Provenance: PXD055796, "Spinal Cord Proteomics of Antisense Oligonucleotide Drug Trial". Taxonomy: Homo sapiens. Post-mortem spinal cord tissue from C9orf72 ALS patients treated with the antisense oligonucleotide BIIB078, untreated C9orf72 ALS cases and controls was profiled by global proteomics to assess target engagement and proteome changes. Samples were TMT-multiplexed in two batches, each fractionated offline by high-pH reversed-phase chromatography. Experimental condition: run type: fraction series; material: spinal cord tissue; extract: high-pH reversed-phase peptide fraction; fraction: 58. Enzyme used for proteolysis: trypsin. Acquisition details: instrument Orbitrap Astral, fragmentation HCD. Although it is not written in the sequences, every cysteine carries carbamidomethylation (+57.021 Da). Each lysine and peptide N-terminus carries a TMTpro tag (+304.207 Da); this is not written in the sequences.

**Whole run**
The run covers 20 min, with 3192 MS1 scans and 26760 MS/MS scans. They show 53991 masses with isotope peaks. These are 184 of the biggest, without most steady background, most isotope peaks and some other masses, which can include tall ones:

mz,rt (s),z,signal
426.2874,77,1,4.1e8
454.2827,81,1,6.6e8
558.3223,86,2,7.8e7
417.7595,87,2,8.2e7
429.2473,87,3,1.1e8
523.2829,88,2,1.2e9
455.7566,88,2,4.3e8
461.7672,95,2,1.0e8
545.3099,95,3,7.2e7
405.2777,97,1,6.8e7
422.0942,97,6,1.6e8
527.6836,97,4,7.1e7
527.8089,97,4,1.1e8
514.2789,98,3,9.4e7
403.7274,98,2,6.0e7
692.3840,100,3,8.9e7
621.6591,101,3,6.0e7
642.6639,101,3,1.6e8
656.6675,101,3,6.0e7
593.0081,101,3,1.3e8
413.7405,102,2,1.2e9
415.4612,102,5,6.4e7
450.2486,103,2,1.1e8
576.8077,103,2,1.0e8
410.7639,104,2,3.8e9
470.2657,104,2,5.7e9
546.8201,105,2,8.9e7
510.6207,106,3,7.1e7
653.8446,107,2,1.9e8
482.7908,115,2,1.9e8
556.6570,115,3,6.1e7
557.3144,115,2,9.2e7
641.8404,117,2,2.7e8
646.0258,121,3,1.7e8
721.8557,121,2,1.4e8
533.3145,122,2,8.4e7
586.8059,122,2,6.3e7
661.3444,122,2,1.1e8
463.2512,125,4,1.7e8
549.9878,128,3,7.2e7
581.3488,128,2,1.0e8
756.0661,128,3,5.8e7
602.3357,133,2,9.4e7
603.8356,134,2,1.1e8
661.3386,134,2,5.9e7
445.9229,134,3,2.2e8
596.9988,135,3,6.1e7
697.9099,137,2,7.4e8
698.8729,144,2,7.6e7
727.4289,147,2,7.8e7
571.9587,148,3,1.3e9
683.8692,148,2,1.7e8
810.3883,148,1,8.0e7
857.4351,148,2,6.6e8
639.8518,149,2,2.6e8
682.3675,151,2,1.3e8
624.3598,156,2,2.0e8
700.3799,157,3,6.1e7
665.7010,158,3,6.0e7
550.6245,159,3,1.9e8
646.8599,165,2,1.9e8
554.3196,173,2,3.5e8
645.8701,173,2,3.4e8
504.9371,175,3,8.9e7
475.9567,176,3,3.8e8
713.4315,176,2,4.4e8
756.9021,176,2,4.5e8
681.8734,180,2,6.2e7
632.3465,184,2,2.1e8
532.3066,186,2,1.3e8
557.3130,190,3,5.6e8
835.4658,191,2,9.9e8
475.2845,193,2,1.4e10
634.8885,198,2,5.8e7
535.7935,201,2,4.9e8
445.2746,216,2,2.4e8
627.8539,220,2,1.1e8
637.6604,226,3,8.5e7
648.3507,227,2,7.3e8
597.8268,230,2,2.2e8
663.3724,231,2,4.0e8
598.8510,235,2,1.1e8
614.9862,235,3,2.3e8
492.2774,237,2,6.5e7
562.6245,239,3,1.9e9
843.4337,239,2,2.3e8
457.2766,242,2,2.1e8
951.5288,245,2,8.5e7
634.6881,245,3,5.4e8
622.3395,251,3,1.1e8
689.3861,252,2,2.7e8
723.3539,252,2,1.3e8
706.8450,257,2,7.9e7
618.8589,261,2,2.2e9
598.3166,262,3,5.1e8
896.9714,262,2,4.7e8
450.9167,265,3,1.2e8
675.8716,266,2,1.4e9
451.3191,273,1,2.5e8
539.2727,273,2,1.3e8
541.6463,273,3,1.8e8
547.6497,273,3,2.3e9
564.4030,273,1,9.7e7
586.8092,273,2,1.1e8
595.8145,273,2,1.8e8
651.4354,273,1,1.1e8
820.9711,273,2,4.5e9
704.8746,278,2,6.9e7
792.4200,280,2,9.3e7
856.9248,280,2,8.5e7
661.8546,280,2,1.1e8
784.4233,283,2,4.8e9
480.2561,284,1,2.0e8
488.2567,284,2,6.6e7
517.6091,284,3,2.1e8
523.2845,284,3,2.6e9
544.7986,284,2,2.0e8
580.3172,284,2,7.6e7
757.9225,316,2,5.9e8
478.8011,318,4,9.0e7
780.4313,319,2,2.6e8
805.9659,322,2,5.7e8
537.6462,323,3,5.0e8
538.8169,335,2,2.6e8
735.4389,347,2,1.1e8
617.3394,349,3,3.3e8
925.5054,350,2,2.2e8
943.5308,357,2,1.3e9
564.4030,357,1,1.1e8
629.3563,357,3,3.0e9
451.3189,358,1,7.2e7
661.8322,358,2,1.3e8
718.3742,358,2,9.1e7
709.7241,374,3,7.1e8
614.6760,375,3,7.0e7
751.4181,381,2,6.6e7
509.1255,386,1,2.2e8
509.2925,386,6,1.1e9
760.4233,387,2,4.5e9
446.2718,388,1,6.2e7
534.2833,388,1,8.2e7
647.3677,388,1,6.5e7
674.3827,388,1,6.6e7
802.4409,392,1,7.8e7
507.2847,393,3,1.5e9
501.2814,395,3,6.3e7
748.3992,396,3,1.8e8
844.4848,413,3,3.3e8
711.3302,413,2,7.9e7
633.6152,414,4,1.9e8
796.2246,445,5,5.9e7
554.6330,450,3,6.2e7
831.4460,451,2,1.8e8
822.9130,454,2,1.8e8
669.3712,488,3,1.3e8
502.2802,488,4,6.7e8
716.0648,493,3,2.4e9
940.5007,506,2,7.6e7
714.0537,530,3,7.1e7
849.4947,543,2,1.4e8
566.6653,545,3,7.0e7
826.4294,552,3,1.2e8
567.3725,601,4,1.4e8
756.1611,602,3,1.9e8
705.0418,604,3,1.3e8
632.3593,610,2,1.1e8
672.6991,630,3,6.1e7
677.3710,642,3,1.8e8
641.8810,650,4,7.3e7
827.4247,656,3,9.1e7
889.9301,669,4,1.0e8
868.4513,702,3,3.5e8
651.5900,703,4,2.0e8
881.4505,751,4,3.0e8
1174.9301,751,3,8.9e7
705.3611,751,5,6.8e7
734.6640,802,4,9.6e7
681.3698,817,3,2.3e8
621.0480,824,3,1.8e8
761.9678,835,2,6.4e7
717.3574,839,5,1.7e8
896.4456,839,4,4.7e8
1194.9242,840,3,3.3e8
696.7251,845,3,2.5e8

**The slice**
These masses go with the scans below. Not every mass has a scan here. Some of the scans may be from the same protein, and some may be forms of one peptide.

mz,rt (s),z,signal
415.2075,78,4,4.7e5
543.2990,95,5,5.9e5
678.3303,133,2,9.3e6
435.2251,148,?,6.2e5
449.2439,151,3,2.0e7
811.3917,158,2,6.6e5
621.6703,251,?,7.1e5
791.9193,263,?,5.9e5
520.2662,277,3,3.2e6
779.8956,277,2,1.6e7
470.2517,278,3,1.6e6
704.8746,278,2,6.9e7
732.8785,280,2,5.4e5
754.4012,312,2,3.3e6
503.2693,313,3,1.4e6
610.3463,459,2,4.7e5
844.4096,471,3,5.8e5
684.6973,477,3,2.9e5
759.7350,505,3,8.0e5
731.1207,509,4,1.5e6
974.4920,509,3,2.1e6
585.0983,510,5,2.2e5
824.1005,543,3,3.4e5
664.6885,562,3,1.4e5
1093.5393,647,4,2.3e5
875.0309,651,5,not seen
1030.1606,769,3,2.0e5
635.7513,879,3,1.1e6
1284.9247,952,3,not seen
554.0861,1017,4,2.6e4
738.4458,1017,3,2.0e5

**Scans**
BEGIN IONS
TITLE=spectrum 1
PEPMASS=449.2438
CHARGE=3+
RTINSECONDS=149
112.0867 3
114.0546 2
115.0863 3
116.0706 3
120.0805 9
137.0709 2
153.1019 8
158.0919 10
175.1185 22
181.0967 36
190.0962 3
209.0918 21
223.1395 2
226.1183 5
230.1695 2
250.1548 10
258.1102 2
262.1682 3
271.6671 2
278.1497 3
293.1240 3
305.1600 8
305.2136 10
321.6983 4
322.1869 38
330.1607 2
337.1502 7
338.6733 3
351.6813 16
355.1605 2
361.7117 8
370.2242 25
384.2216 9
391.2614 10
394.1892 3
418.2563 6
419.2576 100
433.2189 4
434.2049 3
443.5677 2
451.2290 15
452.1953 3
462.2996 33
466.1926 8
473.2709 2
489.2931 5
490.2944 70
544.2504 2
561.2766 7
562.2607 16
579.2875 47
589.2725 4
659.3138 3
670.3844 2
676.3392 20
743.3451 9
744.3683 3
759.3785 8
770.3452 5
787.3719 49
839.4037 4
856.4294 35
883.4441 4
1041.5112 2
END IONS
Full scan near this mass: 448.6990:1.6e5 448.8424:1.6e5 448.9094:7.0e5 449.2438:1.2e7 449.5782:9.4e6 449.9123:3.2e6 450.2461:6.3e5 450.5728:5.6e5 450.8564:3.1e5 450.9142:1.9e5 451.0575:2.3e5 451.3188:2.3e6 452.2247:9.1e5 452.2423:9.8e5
Matched peaks: none
Suggested sequence: not identified

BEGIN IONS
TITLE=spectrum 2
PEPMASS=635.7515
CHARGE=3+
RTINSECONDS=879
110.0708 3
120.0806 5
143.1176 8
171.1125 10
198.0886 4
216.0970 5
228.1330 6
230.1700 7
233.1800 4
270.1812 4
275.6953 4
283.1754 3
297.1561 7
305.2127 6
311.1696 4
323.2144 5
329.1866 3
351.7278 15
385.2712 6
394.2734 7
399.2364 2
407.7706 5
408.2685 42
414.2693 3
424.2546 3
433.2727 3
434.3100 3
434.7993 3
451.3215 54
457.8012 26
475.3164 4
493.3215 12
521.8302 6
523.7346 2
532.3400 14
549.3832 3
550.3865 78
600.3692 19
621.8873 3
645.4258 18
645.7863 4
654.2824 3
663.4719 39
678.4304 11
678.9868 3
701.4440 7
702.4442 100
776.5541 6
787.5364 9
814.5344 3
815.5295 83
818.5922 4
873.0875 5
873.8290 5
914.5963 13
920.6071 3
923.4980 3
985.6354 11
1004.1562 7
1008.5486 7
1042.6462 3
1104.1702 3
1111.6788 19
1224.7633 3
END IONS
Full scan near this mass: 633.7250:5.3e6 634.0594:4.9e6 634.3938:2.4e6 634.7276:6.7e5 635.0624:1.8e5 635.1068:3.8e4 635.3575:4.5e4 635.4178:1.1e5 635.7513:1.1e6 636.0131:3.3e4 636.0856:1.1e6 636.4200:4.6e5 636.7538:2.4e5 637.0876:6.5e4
Matched peaks: 702.4442 = b5+ | 815.5295 = b6+ | 550.3865 = y2+ | 451.3215 = y1+ | 663.4719 = y3+ | 1111.6788 = b10-H2O+ | 645.4258 = b4+ | 532.3400 = b3+ | 914.5963 = b7+ | 985.6354 = b8+ | 171.1125 = int(LG) | 787.5364 = a6+ | 143.1176 = int(LG-CO) | 305.2127 = cleaved tag | 228.1330 = int(GLG) | 776.5541 = y4+ | 216.0970 = int(AGS) | 275.6953 = y2++ | 198.0886 = int(AGS-H2O) | 270.1812 = int(GIV) | 475.3164 = b2+ | 920.6071 = y6+ | 1224.7633 = b11-H2O+ | 1042.6462 = b9+
Suggested sequence: GLGLGIVAGSLLVK (99%)

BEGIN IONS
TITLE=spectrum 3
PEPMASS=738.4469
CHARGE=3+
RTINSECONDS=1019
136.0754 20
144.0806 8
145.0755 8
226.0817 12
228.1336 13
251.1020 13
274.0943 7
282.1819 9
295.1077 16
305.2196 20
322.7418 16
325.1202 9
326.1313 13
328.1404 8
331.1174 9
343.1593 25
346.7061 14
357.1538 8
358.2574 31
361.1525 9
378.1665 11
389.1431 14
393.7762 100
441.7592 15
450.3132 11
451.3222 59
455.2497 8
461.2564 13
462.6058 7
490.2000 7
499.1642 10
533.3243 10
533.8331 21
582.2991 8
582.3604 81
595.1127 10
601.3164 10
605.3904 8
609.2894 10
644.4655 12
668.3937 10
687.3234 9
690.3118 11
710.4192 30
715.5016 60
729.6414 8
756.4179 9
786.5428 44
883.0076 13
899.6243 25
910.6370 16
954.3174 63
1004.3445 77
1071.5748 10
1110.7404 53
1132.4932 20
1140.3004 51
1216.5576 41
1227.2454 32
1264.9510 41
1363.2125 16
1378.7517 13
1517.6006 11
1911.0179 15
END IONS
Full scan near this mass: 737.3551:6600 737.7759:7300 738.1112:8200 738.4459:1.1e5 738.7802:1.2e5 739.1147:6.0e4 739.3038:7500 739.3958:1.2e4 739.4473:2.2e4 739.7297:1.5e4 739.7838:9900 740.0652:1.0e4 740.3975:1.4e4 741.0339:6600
Matched peaks: 582.3604 = y2+ | 715.5016 = b4+ | 451.3222 = y1+ | 786.5428 = b5+ | 710.4192 = y3+ | 343.1593 = int(VQD) | 899.6243 = b6+ | 136.0754 = imm(Y) | 644.4655 = b3+ | 378.1665 = int(DYV)
Suggested sequence: LLLAALVQDYVQMK (99%)

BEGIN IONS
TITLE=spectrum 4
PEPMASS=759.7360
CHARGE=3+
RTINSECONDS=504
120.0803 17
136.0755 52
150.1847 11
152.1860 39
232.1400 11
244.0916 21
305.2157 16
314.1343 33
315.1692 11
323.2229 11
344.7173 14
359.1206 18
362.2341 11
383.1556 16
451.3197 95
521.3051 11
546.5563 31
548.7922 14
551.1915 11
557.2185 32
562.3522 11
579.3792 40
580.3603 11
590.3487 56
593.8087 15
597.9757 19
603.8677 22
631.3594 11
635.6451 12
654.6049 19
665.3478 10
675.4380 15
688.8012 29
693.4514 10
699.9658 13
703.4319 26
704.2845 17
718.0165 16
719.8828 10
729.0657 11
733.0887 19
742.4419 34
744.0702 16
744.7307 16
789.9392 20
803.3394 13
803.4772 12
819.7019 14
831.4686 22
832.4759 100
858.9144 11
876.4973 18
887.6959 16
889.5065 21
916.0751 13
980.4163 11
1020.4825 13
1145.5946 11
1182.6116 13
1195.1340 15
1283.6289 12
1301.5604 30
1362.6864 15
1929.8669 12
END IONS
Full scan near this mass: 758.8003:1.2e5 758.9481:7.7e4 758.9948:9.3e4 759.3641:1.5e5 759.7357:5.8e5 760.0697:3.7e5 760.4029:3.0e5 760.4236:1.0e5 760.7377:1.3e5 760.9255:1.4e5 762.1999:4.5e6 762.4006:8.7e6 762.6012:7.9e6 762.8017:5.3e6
Matched peaks: 832.4759 = b5+ | 451.3197 = y1+ | 590.3487 = b3+ | 136.0755 = imm(Y) | 579.3792 = y2+ | 742.4419 = y3+ | 314.1343 = int(PTD) | 557.2185 = int(PTDQD) | 703.4319 = b4+ | 889.5065 = y4+ | 359.1206 = int(DQD) | 120.0803 = imm(F) | 704.2845 = int(PTDQDF) | 305.2157 = cleaved tag | 675.4380 = a4+ | 362.2341 = b1+ | 1145.5946 = b8+ | 562.3522 = a3+
Suggested sequence: GVELEPTDQDFYQK (99%)

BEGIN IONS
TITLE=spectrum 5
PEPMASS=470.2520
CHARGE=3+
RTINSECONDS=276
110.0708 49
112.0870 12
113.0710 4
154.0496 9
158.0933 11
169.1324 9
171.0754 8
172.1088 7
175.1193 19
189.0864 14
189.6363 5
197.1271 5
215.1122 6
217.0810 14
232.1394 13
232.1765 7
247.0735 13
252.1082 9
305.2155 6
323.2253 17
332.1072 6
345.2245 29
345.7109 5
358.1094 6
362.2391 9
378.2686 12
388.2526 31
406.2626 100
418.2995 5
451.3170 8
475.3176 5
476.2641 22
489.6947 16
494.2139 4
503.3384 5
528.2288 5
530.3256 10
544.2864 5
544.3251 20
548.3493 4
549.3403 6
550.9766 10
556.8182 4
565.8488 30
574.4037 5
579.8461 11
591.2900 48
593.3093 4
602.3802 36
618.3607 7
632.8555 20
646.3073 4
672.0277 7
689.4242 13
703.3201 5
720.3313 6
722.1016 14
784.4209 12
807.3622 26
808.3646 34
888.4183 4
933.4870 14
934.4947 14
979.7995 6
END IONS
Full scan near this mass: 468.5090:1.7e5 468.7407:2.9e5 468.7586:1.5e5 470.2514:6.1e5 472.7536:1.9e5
Matched peaks: 406.2626 = b1+ | 591.2900 = y5+ | 602.3802 = b3+ | 345.2245 = y3+ | 807.3622 = y7+ | 476.2641 = y4+ | 175.1193 = y1+ | 934.4947 = b6+ M+1 | 933.4870 = b6+ | 217.0810 = int(SE) | 189.0864 = int(SE-CO) | 689.4242 = b4+ | 232.1394 = y2+ | 247.0735 = int(DM) | 378.2686 = a1+ | 112.0870 = imm(R-NH3) | 158.0933 = y1-NH3+ | 169.1324 = int(PV-CO) | 305.2155 = cleaved tag | 720.3313 = y6+ | 332.1072 = int(SED) | 215.1122 = y2-NH3+ | 475.3176 = a2+ | 703.3201 = y6-NH3+ | 197.1271 = int(PV) | 528.2288 = int(PVSED) | 888.4183 = y8-H2O+
Suggested sequence: TPVSEDMLGR (99%)

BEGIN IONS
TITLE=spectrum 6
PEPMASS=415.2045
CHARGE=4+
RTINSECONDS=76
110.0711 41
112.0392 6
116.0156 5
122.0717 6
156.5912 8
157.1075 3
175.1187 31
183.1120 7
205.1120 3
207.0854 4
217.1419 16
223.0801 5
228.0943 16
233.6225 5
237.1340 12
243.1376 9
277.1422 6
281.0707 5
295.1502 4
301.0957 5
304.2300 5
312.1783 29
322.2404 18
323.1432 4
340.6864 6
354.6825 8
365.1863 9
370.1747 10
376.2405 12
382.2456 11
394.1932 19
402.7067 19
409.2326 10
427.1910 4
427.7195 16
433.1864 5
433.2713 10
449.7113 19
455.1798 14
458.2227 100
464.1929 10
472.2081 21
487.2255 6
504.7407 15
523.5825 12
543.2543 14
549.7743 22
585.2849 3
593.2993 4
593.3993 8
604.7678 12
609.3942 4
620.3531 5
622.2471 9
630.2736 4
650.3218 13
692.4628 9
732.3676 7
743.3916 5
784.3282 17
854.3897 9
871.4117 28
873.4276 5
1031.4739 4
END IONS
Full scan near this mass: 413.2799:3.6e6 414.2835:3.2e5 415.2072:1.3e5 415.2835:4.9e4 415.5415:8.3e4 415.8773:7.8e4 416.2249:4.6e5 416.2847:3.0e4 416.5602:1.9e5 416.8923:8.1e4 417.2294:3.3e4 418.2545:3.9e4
Matched peaks: 458.2227 = b5++ | 110.0711 = imm(H) | 175.1187 = y1+ | 312.1783 = y2+ | 871.4117 = y7+ | 549.7743 = b7-NH3++ | 472.2081 = y3+ | 394.1932 = b4++ | 449.7113 = b5-NH3++ | 228.0943 = y3-NH3++ | 504.7407 = y8++ | 455.1798 = y3-NH3+ | 650.3218 = b3+ | 433.2713 = b1+ | 854.3897 = y7-NH3+ | 156.5912 = y2++ | 630.2736 = y5+ | 593.2993 = b2+ | 295.1502 = y2-NH3+ | 323.1432 = int(GHQ) | 585.2849 = b8-NH3++ | 157.1075 = y1-H2O+
Suggested sequence: QCGHQISACHR (99%)

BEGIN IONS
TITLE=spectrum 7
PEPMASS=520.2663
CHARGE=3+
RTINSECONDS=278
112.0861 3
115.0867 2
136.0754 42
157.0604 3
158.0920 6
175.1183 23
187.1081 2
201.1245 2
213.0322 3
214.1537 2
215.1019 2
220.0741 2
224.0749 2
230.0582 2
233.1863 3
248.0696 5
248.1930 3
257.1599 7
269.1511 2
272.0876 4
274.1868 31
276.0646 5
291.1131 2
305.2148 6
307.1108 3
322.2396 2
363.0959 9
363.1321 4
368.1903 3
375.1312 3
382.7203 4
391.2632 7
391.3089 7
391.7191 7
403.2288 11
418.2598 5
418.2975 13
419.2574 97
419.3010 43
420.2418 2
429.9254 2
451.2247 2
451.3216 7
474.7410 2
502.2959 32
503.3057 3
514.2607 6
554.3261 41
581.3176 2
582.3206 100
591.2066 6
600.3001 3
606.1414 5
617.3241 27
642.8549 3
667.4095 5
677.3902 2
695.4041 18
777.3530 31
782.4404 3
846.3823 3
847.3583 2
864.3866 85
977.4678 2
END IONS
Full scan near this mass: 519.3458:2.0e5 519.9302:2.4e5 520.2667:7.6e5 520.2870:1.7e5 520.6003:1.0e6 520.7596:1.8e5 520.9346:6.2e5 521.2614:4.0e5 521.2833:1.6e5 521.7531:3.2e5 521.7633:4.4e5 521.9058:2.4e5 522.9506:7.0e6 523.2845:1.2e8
Matched peaks: 582.3206 = b2+ | 419.2574 = b1+ | 864.3866 = y7+ | 136.0754 = imm(Y) | 554.3261 = a2+ | 502.2959 = y4+ | 777.3530 = y6+ | 274.1868 = y2+ | 617.3241 = y5+ | 175.1183 = y1+ | 695.4041 = b3+ | 403.2288 = y3+ | 363.0959 = int(SCD) | 391.2632 = a1+ | 257.1599 = y2-NH3+ | 305.2148 = cleaved tag | 514.2607 = prec-H2O+++ | 158.0920 = y1-NH3+ | 248.0696 = int(SC) | 276.0646 = int(CD) | 667.4095 = a3+ | 375.1312 = int(CDV) | 112.0861 = imm(R-NH3) | 846.3823 = y7-H2O+ | 782.4404 = b4+ | 600.3001 = y5-NH3+ | 230.0582 = int(SC-H2O) | 847.3583 = y7-NH3+ | 215.1019 = int(DV) | 677.3902 = b3-H2O+ | 977.4678 = y8+ | 201.1245 = int(LS) | 220.0741 = int(SC-CO) | 187.1081 = int(DV-CO)
Suggested sequence: NYLSCDVEVR (99%)

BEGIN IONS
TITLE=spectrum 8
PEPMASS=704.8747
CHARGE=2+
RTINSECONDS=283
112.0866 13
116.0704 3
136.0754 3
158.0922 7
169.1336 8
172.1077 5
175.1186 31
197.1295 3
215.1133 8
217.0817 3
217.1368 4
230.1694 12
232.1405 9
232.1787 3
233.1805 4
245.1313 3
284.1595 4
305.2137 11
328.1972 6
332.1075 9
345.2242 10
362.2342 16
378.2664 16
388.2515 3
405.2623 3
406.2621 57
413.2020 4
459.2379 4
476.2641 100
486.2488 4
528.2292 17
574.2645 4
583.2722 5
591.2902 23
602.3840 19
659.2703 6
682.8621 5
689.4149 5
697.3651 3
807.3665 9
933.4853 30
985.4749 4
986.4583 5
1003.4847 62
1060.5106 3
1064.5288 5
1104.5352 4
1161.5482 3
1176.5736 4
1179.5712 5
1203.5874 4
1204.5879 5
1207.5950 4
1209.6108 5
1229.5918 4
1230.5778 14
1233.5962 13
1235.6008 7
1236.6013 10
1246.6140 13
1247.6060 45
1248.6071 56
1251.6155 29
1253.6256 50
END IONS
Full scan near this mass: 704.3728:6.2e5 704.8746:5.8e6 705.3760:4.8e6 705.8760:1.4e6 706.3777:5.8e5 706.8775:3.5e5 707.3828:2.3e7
The same neutral mass as scan 5, in a different charge state and at about the same time. Recurring here: that scan's b4+, b6+, y1+, y2+, y3+, y4+, y5+ and y7+.
Matched peaks: 476.2641 = y4+ | 1003.4847 = y9+ | 406.2621 = b1+ | 175.1186 = y1+ | 933.4853 = b6+ | 591.2902 = y5+ | 602.3840 = b3+ | 528.2292 = int(PVSED) | 378.2664 = a1+ | 112.0866 = imm(R-NH3) | 305.2137 = cleaved tag | 345.2242 = y3+ | 232.1405 = y2+ | 807.3665 = y7+ | 332.1075 = int(SED) | 215.1133 = y2-NH3+ | 169.1336 = int(PV-CO) | 158.0922 = y1-NH3+ | 328.1972 = y3-NH3+ | 659.2703 = int(PVSEDM) | 986.4583 = y9-NH3+ | 689.4149 = b4+ | 1064.5288 = b7+ | 413.2020 = int(PVSE) | 459.2379 = y4-NH3+ | 574.2645 = y5-NH3+ | 217.1368 = int(ML-CO) | 284.1595 = int(PVS) | 985.4749 = y9-H2O+ | 197.1295 = int(PV) | 245.1313 = int(ML) | 217.0817 = int(SE)
Suggested sequence: TPVSEDMLGR (99%)

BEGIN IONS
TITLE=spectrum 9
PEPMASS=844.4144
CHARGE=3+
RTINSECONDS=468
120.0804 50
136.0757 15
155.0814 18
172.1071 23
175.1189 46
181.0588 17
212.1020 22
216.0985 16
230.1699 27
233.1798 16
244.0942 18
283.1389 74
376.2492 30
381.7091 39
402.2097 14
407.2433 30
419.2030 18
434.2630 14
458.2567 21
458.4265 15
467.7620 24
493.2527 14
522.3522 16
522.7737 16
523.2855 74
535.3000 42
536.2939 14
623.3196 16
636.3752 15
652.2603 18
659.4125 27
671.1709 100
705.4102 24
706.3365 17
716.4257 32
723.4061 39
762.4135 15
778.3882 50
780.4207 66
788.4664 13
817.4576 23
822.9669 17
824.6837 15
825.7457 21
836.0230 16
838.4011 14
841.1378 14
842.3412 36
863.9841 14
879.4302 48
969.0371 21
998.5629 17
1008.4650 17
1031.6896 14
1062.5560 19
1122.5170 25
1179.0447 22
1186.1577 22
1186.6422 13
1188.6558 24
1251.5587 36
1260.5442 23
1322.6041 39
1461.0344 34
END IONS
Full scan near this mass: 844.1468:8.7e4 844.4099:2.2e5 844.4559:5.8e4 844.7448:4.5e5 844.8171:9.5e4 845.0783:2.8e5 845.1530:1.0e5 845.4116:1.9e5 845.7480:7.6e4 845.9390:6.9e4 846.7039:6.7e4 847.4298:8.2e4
Matched peaks: 283.1389 = int(PGQ) | 523.2855 = b2+ | 780.4207 = b5+ | 120.0804 = imm(F) | 778.3882 = y6+ | 879.4302 = y7+ | 175.1189 = y1+ | 535.3000 = y4+ | 723.4061 = b4+ | 1322.6041 = y11+ | 1251.5587 = y10+ | 716.4257 = b5-CH4SO+ | 376.2492 = b1+ | 1122.5170 = y9+ | 212.1020 = int(GPG) | 1062.5560 = b8+ | 419.2030 = y3-NH3+ | 1008.4650 = y8+ | 998.5629 = b8-CH4SO+ | 762.4135 = b5-H2O+ | 636.3752 = b3+ | 838.4011 = prec-H2O+++
Suggested sequence: AM[+15.9949]LSGPGQFAENETNEVNFR (90%)

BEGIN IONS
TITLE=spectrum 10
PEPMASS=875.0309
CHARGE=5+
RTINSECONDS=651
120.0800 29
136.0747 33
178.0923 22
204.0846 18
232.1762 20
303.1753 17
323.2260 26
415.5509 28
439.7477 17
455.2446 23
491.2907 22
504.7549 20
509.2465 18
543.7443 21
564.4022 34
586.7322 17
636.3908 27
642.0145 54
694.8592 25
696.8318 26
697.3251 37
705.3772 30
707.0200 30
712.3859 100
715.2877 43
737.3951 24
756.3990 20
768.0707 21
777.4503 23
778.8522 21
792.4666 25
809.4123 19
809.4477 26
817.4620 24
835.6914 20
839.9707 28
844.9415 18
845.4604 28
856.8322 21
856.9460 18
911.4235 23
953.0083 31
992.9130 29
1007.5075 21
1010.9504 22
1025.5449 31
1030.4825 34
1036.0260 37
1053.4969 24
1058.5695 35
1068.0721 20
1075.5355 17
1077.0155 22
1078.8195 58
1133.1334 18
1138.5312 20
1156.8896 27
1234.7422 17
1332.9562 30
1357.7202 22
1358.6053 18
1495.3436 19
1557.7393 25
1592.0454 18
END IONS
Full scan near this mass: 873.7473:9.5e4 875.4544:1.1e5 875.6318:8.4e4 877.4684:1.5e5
Matched peaks: 136.0747 = imm(Y) | 120.0800 = imm(F) | 491.2907 = b3++ | 856.9460 = b10++
Suggested sequence: KEDSDDSLVDYGEGVNGQFNEDGSFIGQYSGK as its M+2 isotope (25%); none of these (75%)

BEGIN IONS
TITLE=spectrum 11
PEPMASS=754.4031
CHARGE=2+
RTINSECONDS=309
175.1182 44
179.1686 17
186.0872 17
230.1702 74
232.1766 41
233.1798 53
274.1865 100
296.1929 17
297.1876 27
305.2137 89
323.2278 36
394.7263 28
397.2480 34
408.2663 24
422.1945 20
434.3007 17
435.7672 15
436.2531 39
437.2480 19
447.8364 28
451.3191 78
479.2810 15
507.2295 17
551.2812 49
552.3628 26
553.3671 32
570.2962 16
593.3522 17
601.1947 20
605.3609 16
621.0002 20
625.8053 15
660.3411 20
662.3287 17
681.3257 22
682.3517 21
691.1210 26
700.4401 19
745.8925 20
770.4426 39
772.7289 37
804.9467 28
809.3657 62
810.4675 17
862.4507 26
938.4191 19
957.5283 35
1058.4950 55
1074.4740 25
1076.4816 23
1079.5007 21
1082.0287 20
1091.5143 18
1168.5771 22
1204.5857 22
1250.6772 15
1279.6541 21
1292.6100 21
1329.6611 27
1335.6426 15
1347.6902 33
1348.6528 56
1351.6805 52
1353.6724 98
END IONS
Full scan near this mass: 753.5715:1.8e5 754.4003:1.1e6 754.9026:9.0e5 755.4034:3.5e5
Matched peaks: 305.2137 = cleaved tag | 451.3191 = y1+ | 809.3657 = b4+ | 551.2812 = b2+ | 436.2531 = b1+ | 957.5283 = y5+ | 552.3628 = y2+ | 745.8925 = prec-NH3++ | 938.4191 = b5-H2O+ | 810.4675 = y4-H2O+
Suggested sequence: MDEEFTK (99%)

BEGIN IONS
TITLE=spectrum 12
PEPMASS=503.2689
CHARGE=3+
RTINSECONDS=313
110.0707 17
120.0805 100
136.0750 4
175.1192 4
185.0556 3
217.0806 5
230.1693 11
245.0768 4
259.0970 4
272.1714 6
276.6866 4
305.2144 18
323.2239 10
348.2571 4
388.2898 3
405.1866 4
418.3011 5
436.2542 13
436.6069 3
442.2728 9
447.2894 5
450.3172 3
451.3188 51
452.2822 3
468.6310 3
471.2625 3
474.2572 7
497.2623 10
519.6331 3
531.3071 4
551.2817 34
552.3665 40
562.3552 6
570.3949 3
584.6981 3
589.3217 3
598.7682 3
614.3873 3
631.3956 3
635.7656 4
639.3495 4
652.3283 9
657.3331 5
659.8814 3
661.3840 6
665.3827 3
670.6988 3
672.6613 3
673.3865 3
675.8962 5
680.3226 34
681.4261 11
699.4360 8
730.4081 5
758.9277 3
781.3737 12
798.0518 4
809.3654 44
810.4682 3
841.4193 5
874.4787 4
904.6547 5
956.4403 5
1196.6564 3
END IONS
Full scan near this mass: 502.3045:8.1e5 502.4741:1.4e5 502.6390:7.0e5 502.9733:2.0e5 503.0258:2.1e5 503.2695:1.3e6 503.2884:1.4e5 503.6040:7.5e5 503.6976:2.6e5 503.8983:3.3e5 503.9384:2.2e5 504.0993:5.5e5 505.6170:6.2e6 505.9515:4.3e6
The same neutral mass as scan 11, in a different charge state and at about the same time. Recurring here: that scan's b1+, b2+, b4+, y1+ and y2+.
Matched peaks: 120.0805 = imm(F) | 451.3188 = y1+ | 809.3654 = b4+ | 552.3665 = y2+ | 551.2817 = b2+ | 680.3226 = b3+ | 305.2144 = cleaved tag | 436.2542 = b1+ | 781.3737 = a4+ | 681.4261 = y3-H2O+ | 497.2623 = prec-H2O+++ | 652.3283 = a3+ | 699.4360 = y3+ | 956.4403 = b5+ | 217.0806 = int(DE-CO) | 276.6866 = y2++ | 245.0768 = int(DE) | 810.4682 = y4-H2O+
Suggested sequence: MDEEFTK (99%)

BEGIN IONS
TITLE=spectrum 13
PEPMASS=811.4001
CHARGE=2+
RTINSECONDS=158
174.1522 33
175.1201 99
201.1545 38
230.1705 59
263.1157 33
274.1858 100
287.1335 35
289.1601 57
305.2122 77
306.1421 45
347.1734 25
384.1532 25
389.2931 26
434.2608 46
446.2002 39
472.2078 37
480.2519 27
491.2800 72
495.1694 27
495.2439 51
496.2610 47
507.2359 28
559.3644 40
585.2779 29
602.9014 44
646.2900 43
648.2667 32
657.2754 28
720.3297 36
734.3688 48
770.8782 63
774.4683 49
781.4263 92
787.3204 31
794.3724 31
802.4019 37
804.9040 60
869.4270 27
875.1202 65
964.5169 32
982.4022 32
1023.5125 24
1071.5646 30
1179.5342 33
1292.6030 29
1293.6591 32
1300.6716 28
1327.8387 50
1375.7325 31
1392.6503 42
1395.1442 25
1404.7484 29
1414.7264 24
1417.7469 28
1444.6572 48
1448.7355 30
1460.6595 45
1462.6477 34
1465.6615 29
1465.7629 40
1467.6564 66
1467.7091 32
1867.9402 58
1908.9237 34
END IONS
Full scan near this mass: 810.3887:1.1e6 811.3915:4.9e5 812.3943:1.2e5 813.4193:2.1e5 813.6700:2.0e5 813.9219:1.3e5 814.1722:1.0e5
Matched peaks: 175.1201 = y1+ | 491.2800 = b2+ | 289.1601 = y3+ | 734.3688 = y8+ | 434.2608 = b1+ | 646.2900 = y7-NH3+ | 802.4019 = prec-H2O++
Suggested sequence: EGYYAAGPGYGGR (50%); none of these (50%)

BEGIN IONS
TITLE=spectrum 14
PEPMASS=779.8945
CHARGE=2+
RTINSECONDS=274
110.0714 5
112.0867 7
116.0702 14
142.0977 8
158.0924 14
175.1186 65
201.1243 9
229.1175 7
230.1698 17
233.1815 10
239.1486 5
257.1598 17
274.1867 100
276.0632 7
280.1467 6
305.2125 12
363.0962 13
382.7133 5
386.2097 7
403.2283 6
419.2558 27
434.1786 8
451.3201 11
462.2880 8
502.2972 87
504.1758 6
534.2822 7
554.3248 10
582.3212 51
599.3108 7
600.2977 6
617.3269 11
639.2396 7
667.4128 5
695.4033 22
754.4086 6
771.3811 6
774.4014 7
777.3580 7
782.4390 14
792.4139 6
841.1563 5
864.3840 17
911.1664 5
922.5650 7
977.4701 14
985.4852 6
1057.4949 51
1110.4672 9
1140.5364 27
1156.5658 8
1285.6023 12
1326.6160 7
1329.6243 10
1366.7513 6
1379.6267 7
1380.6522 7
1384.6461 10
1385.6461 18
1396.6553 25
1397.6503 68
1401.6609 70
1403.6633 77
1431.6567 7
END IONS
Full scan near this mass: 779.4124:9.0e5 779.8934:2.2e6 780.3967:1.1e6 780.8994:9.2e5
Same neutral mass as scan 7, in a different charge state and at about the same time. Recurring here: scan 7's y1+, y2+, y3+, y4+, y5+, y6+, y7+ and y8+.
Matched peaks: 274.1867 = y2+ | 502.2972 = y4+ | 175.1186 = y1+ | 582.3212 = b2+ | 1057.4949 = b6+ | 1140.5364 = y9+ | 419.2558 = b1+ | 695.4033 = b3+ | 257.1598 = y2-NH3+ | 864.3840 = y7+ | 158.0924 = y1-NH3+ | 977.4701 = y8+ | 782.4390 = b4+ | 363.0962 = int(SCD) | 1285.6023 = b8+ | 305.2125 = cleaved tag | 617.3269 = y5+ | 554.3248 = a2+ | 201.1243 = int(LS) | 1156.5658 = b7+ | 777.3580 = y6+ | 276.0632 = int(CD) | 599.3108 = y5-H2O+ | 386.2097 = y3-NH3+ | 112.0867 = imm(R-NH3) | 229.1175 = int(VE) | 403.2283 = y3+ | 771.3811 = prec-NH3++ | 600.2977 = y5-NH3+ | 504.1758 = int(CDVE) | 667.4128 = a3+
Suggested sequence: NYLSCDVEVR (99%)

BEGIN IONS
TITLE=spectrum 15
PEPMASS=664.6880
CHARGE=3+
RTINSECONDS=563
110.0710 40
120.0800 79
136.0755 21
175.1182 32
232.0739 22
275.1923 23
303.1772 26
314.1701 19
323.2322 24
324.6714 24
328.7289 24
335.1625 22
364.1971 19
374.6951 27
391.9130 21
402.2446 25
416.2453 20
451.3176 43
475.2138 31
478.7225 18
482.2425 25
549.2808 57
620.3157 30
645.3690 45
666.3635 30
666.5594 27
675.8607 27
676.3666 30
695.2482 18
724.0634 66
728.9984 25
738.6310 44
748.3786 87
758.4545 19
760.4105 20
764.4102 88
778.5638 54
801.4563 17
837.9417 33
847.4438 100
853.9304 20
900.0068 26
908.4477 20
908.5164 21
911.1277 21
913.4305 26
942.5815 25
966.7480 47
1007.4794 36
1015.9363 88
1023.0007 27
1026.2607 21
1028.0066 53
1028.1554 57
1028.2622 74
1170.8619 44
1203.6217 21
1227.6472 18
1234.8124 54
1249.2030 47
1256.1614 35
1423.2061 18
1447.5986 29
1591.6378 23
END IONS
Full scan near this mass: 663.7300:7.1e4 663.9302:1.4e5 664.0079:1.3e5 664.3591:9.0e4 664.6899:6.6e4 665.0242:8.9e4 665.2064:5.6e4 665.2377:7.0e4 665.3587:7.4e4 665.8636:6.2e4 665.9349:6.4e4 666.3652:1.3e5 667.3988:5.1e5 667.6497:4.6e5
Matched peaks: 847.4438 = b5+ | 748.3786 = b4+ | 549.2808 = b2+ | 1007.4794 = b6+ | 175.1182 = y1+ | 620.3157 = b3+ | 1227.6472 = y10-NH3+ | 801.4563 = y6+
Suggested sequence: DEAQVCAIIERVQ[+0.9840]R (85%); none of these (15%)

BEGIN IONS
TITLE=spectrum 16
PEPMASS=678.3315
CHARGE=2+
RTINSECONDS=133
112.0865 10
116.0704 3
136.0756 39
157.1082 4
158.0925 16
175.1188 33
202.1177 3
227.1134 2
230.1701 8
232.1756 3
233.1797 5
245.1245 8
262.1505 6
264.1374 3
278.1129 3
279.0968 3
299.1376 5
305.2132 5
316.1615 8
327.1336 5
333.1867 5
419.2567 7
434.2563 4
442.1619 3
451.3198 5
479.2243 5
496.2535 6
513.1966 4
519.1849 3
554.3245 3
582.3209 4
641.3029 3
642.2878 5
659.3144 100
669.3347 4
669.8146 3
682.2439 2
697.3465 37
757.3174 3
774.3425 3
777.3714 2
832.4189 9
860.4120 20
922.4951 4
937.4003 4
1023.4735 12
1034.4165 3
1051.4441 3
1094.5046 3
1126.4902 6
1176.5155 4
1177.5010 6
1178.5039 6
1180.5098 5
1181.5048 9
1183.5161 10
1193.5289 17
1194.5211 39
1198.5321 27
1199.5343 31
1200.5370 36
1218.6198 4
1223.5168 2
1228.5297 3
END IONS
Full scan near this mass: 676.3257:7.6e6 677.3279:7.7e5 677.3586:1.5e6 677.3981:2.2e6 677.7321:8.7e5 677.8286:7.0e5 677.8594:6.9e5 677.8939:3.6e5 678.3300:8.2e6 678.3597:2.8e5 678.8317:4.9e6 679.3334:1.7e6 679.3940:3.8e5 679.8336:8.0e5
Matched peaks: 659.3144 = y5+ | 136.0756 = imm(Y) | 697.3465 = b3+ | 175.1188 = y1+ | 860.4120 = b4+ | 158.0925 = y1-NH3+ | 1023.4735 = b5+ | 112.0865 = imm(R-NH3) | 832.4189 = a4+ | 245.1245 = y2-NH3+ | 316.1615 = y3-NH3+ | 419.2567 = b1+ | 262.1505 = y2+ | 496.2535 = y4+ | 305.2132 = cleaved tag | 327.1336 = int(YY) | 333.1867 = y3+ | 642.2878 = y5-NH3+ | 299.1376 = int(YY-CO) | 479.2243 = y4-NH3+ | 937.4003 = y7+ | 582.3209 = b2+ | 157.1082 = y1-H2O+ | 513.1966 = int(DYYA) | 774.3425 = y6+ | 757.3174 = y6-NH3+ | 641.3029 = y5-H2O+ | 442.1619 = int(YDY) | 279.0968 = int(YD) | 1094.5046 = b6+ | 669.8146 = prec-NH3++ | 554.3245 = a2+
Suggested sequence: NYDYYASR (99%)

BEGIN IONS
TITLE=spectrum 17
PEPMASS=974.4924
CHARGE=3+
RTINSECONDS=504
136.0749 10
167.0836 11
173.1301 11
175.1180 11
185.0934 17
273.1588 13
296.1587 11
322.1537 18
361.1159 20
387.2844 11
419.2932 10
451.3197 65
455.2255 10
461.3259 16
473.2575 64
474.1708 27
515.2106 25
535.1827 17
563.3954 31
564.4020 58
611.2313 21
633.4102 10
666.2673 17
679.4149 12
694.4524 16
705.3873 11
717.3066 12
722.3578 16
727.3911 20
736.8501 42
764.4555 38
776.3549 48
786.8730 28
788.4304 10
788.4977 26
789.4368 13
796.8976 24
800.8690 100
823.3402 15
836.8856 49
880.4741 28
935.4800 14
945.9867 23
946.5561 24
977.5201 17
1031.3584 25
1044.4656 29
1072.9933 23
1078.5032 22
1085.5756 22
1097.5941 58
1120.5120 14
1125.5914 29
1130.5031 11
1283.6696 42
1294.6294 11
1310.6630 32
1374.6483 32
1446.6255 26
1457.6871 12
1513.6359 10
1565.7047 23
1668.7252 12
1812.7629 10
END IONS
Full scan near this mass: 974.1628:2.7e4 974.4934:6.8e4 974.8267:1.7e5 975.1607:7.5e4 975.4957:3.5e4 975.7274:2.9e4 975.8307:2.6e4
Matched peaks: 800.8690 = b10++ | 451.3197 = y1+ | 473.2575 = b6-NH3++ | 564.4020 = y2+ | 1097.5941 = a7+ | 1044.4656 = b15++ | 1125.5914 = b7+ | 796.8976 = y12-H2O++ | 1072.9933 = b16++ | 361.1159 = int(CEA) | 705.3873 = b3+ | 1294.6294 = b8-NH3+ | 136.0749 = imm(Y)
Suggested sequence: REDSGLYWCEAATEDGNVLK (90%)

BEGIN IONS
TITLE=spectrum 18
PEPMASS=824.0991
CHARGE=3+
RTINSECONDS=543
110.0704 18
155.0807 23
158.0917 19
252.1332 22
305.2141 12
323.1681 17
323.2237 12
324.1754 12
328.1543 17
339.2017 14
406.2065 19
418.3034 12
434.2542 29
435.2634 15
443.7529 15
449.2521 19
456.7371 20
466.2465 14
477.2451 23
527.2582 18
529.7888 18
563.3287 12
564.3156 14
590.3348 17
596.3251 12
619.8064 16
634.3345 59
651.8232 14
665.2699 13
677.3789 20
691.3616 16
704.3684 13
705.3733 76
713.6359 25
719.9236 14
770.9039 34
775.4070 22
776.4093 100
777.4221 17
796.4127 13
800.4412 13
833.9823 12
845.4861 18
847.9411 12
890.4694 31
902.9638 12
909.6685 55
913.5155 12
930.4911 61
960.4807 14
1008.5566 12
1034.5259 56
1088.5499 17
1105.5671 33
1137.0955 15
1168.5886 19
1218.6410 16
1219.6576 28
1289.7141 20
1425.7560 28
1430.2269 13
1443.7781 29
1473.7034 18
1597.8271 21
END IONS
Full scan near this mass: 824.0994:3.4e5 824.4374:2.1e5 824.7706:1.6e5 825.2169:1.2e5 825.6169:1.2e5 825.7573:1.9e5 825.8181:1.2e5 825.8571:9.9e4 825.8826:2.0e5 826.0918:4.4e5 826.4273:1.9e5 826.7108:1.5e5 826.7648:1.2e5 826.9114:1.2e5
Matched peaks: 776.4093 = b5+ | 705.3733 = b4+ | 930.4911 = b7+ | 634.3345 = b3+ | 1034.5259 = y9+ | 770.9039 = y15++ | 1105.5671 = y10+ | 890.4694 = y7+ | 434.2542 = b1+ | 1425.7560 = y14-H2O+ | 477.2451 = int(PGPPGA) | 155.0807 = int(PG) | 252.1332 = int(PGP) | 775.4070 = y6-H2O+ | 1597.8271 = y16+ | 677.3789 = a4+ | 158.0917 = y1-NH3+ | 406.2065 = int(PGPPG) | 323.1681 = int(APGP) | 1088.5499 = y10-NH3+ | 1218.6410 = y11+ | 960.4807 = y8-NH3+ | 339.2017 = int(PGAL) | 847.9411 = y17++ | 305.2141 = cleaved tag | 563.3287 = y4+
Suggested sequence: EAEAAPGPPGALAGSPTELQFR (99%)

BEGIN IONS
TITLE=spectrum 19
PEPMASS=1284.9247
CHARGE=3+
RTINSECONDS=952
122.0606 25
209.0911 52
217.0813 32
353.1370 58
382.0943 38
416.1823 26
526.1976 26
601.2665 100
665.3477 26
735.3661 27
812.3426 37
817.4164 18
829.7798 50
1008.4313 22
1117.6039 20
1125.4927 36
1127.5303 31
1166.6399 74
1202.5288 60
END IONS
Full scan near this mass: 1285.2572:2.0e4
Matched peaks: none
Suggested sequence: no peptide assigned

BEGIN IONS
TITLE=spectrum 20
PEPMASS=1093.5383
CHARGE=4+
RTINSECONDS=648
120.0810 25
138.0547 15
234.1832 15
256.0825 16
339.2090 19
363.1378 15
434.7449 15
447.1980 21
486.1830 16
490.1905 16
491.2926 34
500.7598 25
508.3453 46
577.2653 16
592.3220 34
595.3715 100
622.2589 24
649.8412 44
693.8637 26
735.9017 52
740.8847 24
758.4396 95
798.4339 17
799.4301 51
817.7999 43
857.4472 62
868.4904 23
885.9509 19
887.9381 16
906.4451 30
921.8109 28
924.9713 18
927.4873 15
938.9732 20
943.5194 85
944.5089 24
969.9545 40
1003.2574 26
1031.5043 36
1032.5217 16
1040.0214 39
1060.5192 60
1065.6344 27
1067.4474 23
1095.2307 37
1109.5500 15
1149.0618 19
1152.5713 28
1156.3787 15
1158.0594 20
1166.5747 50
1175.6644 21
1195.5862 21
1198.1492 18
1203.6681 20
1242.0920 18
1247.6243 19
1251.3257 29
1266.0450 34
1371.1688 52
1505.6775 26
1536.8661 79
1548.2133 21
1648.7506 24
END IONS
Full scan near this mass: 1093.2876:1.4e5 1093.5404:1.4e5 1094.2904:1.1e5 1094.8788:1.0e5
Matched peaks: 595.3715 = y3+ | 758.4396 = y4+ | 943.5194 = y6+ | 799.4301 = b9++ | 1166.5747 = b16++ | 508.3453 = y2+ | 649.8412 = b6++ | 1031.5043 = b13++ | 592.3220 = b5++ | 491.2926 = b3++ | 120.0810 = imm(F) | 1648.7506 = b25-NH3++ | 740.8847 = b8-H2O++ | 868.4904 = y5-H2O+ | 447.1980 = int(NGQF) | 1158.0594 = b16-NH3++ | 1203.6681 = y8+ | 1109.5500 = b15++ | 434.7449 = y5-H2O++
Suggested sequence: KEDSDDSLVDYGEGVNGQFNEDGSFIGQYSGK as its M+2 isotope (85%); none of these (15%)

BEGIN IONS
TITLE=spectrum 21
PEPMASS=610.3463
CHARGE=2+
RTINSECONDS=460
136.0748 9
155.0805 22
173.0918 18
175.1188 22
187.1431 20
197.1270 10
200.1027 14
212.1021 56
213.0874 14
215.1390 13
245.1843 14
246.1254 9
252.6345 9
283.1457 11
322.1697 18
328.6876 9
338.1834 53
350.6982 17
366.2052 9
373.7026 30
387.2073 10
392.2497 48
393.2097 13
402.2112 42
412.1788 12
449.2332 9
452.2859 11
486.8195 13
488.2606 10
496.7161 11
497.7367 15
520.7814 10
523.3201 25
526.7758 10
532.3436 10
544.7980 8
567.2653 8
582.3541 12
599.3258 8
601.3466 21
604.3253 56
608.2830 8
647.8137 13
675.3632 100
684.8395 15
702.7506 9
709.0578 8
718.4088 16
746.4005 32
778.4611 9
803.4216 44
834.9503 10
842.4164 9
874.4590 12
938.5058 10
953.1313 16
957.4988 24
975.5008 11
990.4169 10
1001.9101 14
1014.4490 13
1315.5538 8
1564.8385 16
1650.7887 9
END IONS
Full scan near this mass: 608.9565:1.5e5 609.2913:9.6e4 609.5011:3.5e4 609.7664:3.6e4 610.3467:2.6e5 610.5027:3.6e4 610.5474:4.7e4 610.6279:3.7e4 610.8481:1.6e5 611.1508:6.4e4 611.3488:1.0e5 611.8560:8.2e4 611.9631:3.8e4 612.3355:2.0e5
Matched peaks: 675.3632 = b4+ | 604.3253 = b3+ | 392.2497 = b1+ | 803.4216 = b6+ | 746.4005 = b5+ | 957.4988 = b8-H2O+ | 601.3466 = prec-H2O++ | 718.4088 = a5+ | 200.1027 = int(AAG) | 245.1843 = y2+ | 874.4590 = b7+ | 975.5008 = b8+
Suggested sequence: SPDAAGATIL (99%)

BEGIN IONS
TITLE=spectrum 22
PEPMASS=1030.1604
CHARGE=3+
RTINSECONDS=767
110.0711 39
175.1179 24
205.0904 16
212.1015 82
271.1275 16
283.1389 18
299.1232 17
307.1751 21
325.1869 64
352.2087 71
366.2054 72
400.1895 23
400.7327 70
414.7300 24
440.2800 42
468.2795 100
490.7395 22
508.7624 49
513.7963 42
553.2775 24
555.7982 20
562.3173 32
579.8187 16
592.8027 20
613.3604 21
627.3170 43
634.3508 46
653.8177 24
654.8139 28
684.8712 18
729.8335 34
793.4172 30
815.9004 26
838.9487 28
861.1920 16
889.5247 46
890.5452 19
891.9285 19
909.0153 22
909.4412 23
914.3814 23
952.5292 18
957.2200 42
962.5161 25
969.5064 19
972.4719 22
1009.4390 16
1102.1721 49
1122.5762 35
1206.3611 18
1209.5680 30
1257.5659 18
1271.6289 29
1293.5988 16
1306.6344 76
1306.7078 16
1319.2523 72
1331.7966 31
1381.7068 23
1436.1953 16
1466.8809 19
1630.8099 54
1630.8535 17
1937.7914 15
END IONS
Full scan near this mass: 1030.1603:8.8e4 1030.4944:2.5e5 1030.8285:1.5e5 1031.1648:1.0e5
Matched peaks: 468.2795 = b1+ | 1306.6344 = y11+ | 325.1869 = int(PNL) | 1630.8099 = y14+ | 634.3508 = b3-H3PO4+ | 440.2800 = a1+ | 793.4172 = y6+ | 1209.5680 = y10+ | 815.9004 = y14++ | 653.8177 = y11++ | 175.1179 = y1+ | 283.1389 = int(APN)
Suggested sequence: YPS[+79.9663]PPMGSVSAPNLPTAEDNLEYVR (90%)

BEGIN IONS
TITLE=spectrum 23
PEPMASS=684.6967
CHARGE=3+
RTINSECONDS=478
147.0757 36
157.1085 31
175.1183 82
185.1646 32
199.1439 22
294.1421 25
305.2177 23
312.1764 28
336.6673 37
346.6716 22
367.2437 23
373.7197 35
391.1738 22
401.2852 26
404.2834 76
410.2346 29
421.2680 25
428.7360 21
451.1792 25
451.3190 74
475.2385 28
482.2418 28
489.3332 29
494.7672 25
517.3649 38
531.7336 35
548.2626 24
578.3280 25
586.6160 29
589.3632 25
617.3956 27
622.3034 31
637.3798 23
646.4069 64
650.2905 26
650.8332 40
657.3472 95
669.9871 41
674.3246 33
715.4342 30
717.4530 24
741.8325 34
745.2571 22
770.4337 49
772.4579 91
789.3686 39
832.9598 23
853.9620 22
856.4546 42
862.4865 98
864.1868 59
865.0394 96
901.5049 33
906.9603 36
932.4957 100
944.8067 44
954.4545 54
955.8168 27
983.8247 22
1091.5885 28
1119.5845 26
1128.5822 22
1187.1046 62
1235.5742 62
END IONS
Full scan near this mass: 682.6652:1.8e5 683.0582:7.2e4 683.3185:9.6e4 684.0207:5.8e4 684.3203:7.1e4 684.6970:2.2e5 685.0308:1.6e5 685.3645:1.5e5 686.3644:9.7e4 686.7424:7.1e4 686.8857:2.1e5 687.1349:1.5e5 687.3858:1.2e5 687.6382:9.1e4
Matched peaks: 862.4865 = b5+ | 657.3472 = y5-CH4SO+ | 175.1183 = y1+ | 404.2834 = b1+ | 646.4069 = b3+ | 517.3649 = b2+ | 157.1085 = y1-H2O+ | 715.4342 = b4-H2O+ | 475.2385 = y3+ | 1091.5885 = a7+ | 312.1764 = y2+ | 1119.5845 = b7+
Suggested sequence: VLESEEQVLVM[+15.9949]YHR (99%)

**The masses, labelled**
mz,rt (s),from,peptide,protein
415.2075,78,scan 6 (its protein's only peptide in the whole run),QCGHQISACHR,KLKB1 (rests on one peptide)
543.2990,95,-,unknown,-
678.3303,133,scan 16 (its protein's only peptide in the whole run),NYDYYASR,BPNT1 (rests on one peptide)
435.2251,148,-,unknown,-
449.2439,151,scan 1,unknown,-
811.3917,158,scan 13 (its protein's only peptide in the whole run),EGYYAAGPGYGGR (only a guess),"LPP, if the peptide is right (rests on one peptide)"
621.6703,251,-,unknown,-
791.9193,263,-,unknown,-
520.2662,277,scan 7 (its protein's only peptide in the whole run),NYLSCDVEVR,GPD2 (rests on one peptide)
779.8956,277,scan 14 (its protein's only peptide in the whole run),NYLSCDVEVR,GPD2 (rests on one peptide)
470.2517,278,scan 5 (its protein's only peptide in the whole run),TPVSEDMLGR,ATP6V1B2 (or a close relative) (rests on one peptide)
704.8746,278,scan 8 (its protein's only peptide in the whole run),TPVSEDMLGR,ATP6V1B2 (or a close relative) (rests on one peptide)
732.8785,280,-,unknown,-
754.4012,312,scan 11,MDEEFTK,EIF3CL (or a close relative)
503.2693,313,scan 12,MDEEFTK,EIF3CL (or a close relative)
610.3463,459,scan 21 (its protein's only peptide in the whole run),SPDAAGATIL,GGT7 (rests on one peptide)
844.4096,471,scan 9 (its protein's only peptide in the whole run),AM[+15.9949]LSGPGQFAENETNEVNFR,ELOC (rests on one peptide)
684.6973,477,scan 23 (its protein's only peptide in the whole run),VLESEEQVLVM[+15.9949]YHR,CUL2 (rests on one peptide)
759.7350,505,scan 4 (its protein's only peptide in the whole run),GVELEPTDQDFYQK,GRK6 (rests on one peptide)
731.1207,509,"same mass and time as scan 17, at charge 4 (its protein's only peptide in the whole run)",REDSGLYWCEAATEDGNVLK,FCGR1A (rests on one peptide)
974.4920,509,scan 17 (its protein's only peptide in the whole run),REDSGLYWCEAATEDGNVLK,FCGR1A (rests on one peptide)
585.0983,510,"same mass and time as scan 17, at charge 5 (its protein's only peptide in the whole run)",REDSGLYWCEAATEDGNVLK,FCGR1A (rests on one peptide)
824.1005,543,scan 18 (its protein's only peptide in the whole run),EAEAAPGPPGALAGSPTELQFR,ACAP3 (rests on one peptide)
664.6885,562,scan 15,DEAQVCAIIERVQ[+0.9840]R,EIF3CL (or a close relative)
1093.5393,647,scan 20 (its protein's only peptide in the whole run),KEDSDDSLVDYGEGVNGQFNEDGSFIGQYSGK as its M+2 isotope,NRCAM (rests on one peptide)
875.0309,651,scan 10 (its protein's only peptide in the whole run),KEDSDDSLVDYGEGVNGQFNEDGSFIGQYSGK as its M+2 isotope (only a guess),"NRCAM, if the peptide is right (rests on one peptide)"
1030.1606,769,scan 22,YPS[+79.9663]PPMGSVSAPNLPTAEDNLEYVR,CRKL
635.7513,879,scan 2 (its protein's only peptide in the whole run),GLGLGIVAGSLLVK,MPDU1 (rests on one peptide)
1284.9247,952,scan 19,unknown,-
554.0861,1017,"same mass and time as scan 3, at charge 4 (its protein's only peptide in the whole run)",LLLAALVQDYVQMK,CALCB (or a close relative) (rests on one peptide)
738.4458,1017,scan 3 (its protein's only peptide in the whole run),LLLAALVQDYVQMK,CALCB (or a close relative) (rests on one peptide)

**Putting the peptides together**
- Scans 11, 12 and 15: 2 peptides of Eukaryotic translation initiation factor 3 subunit C-like protein (EIF3CL, B5ME19). These scans cover residues 452-458 and 476-489 of its 914 residues. Each could also come from a close relative.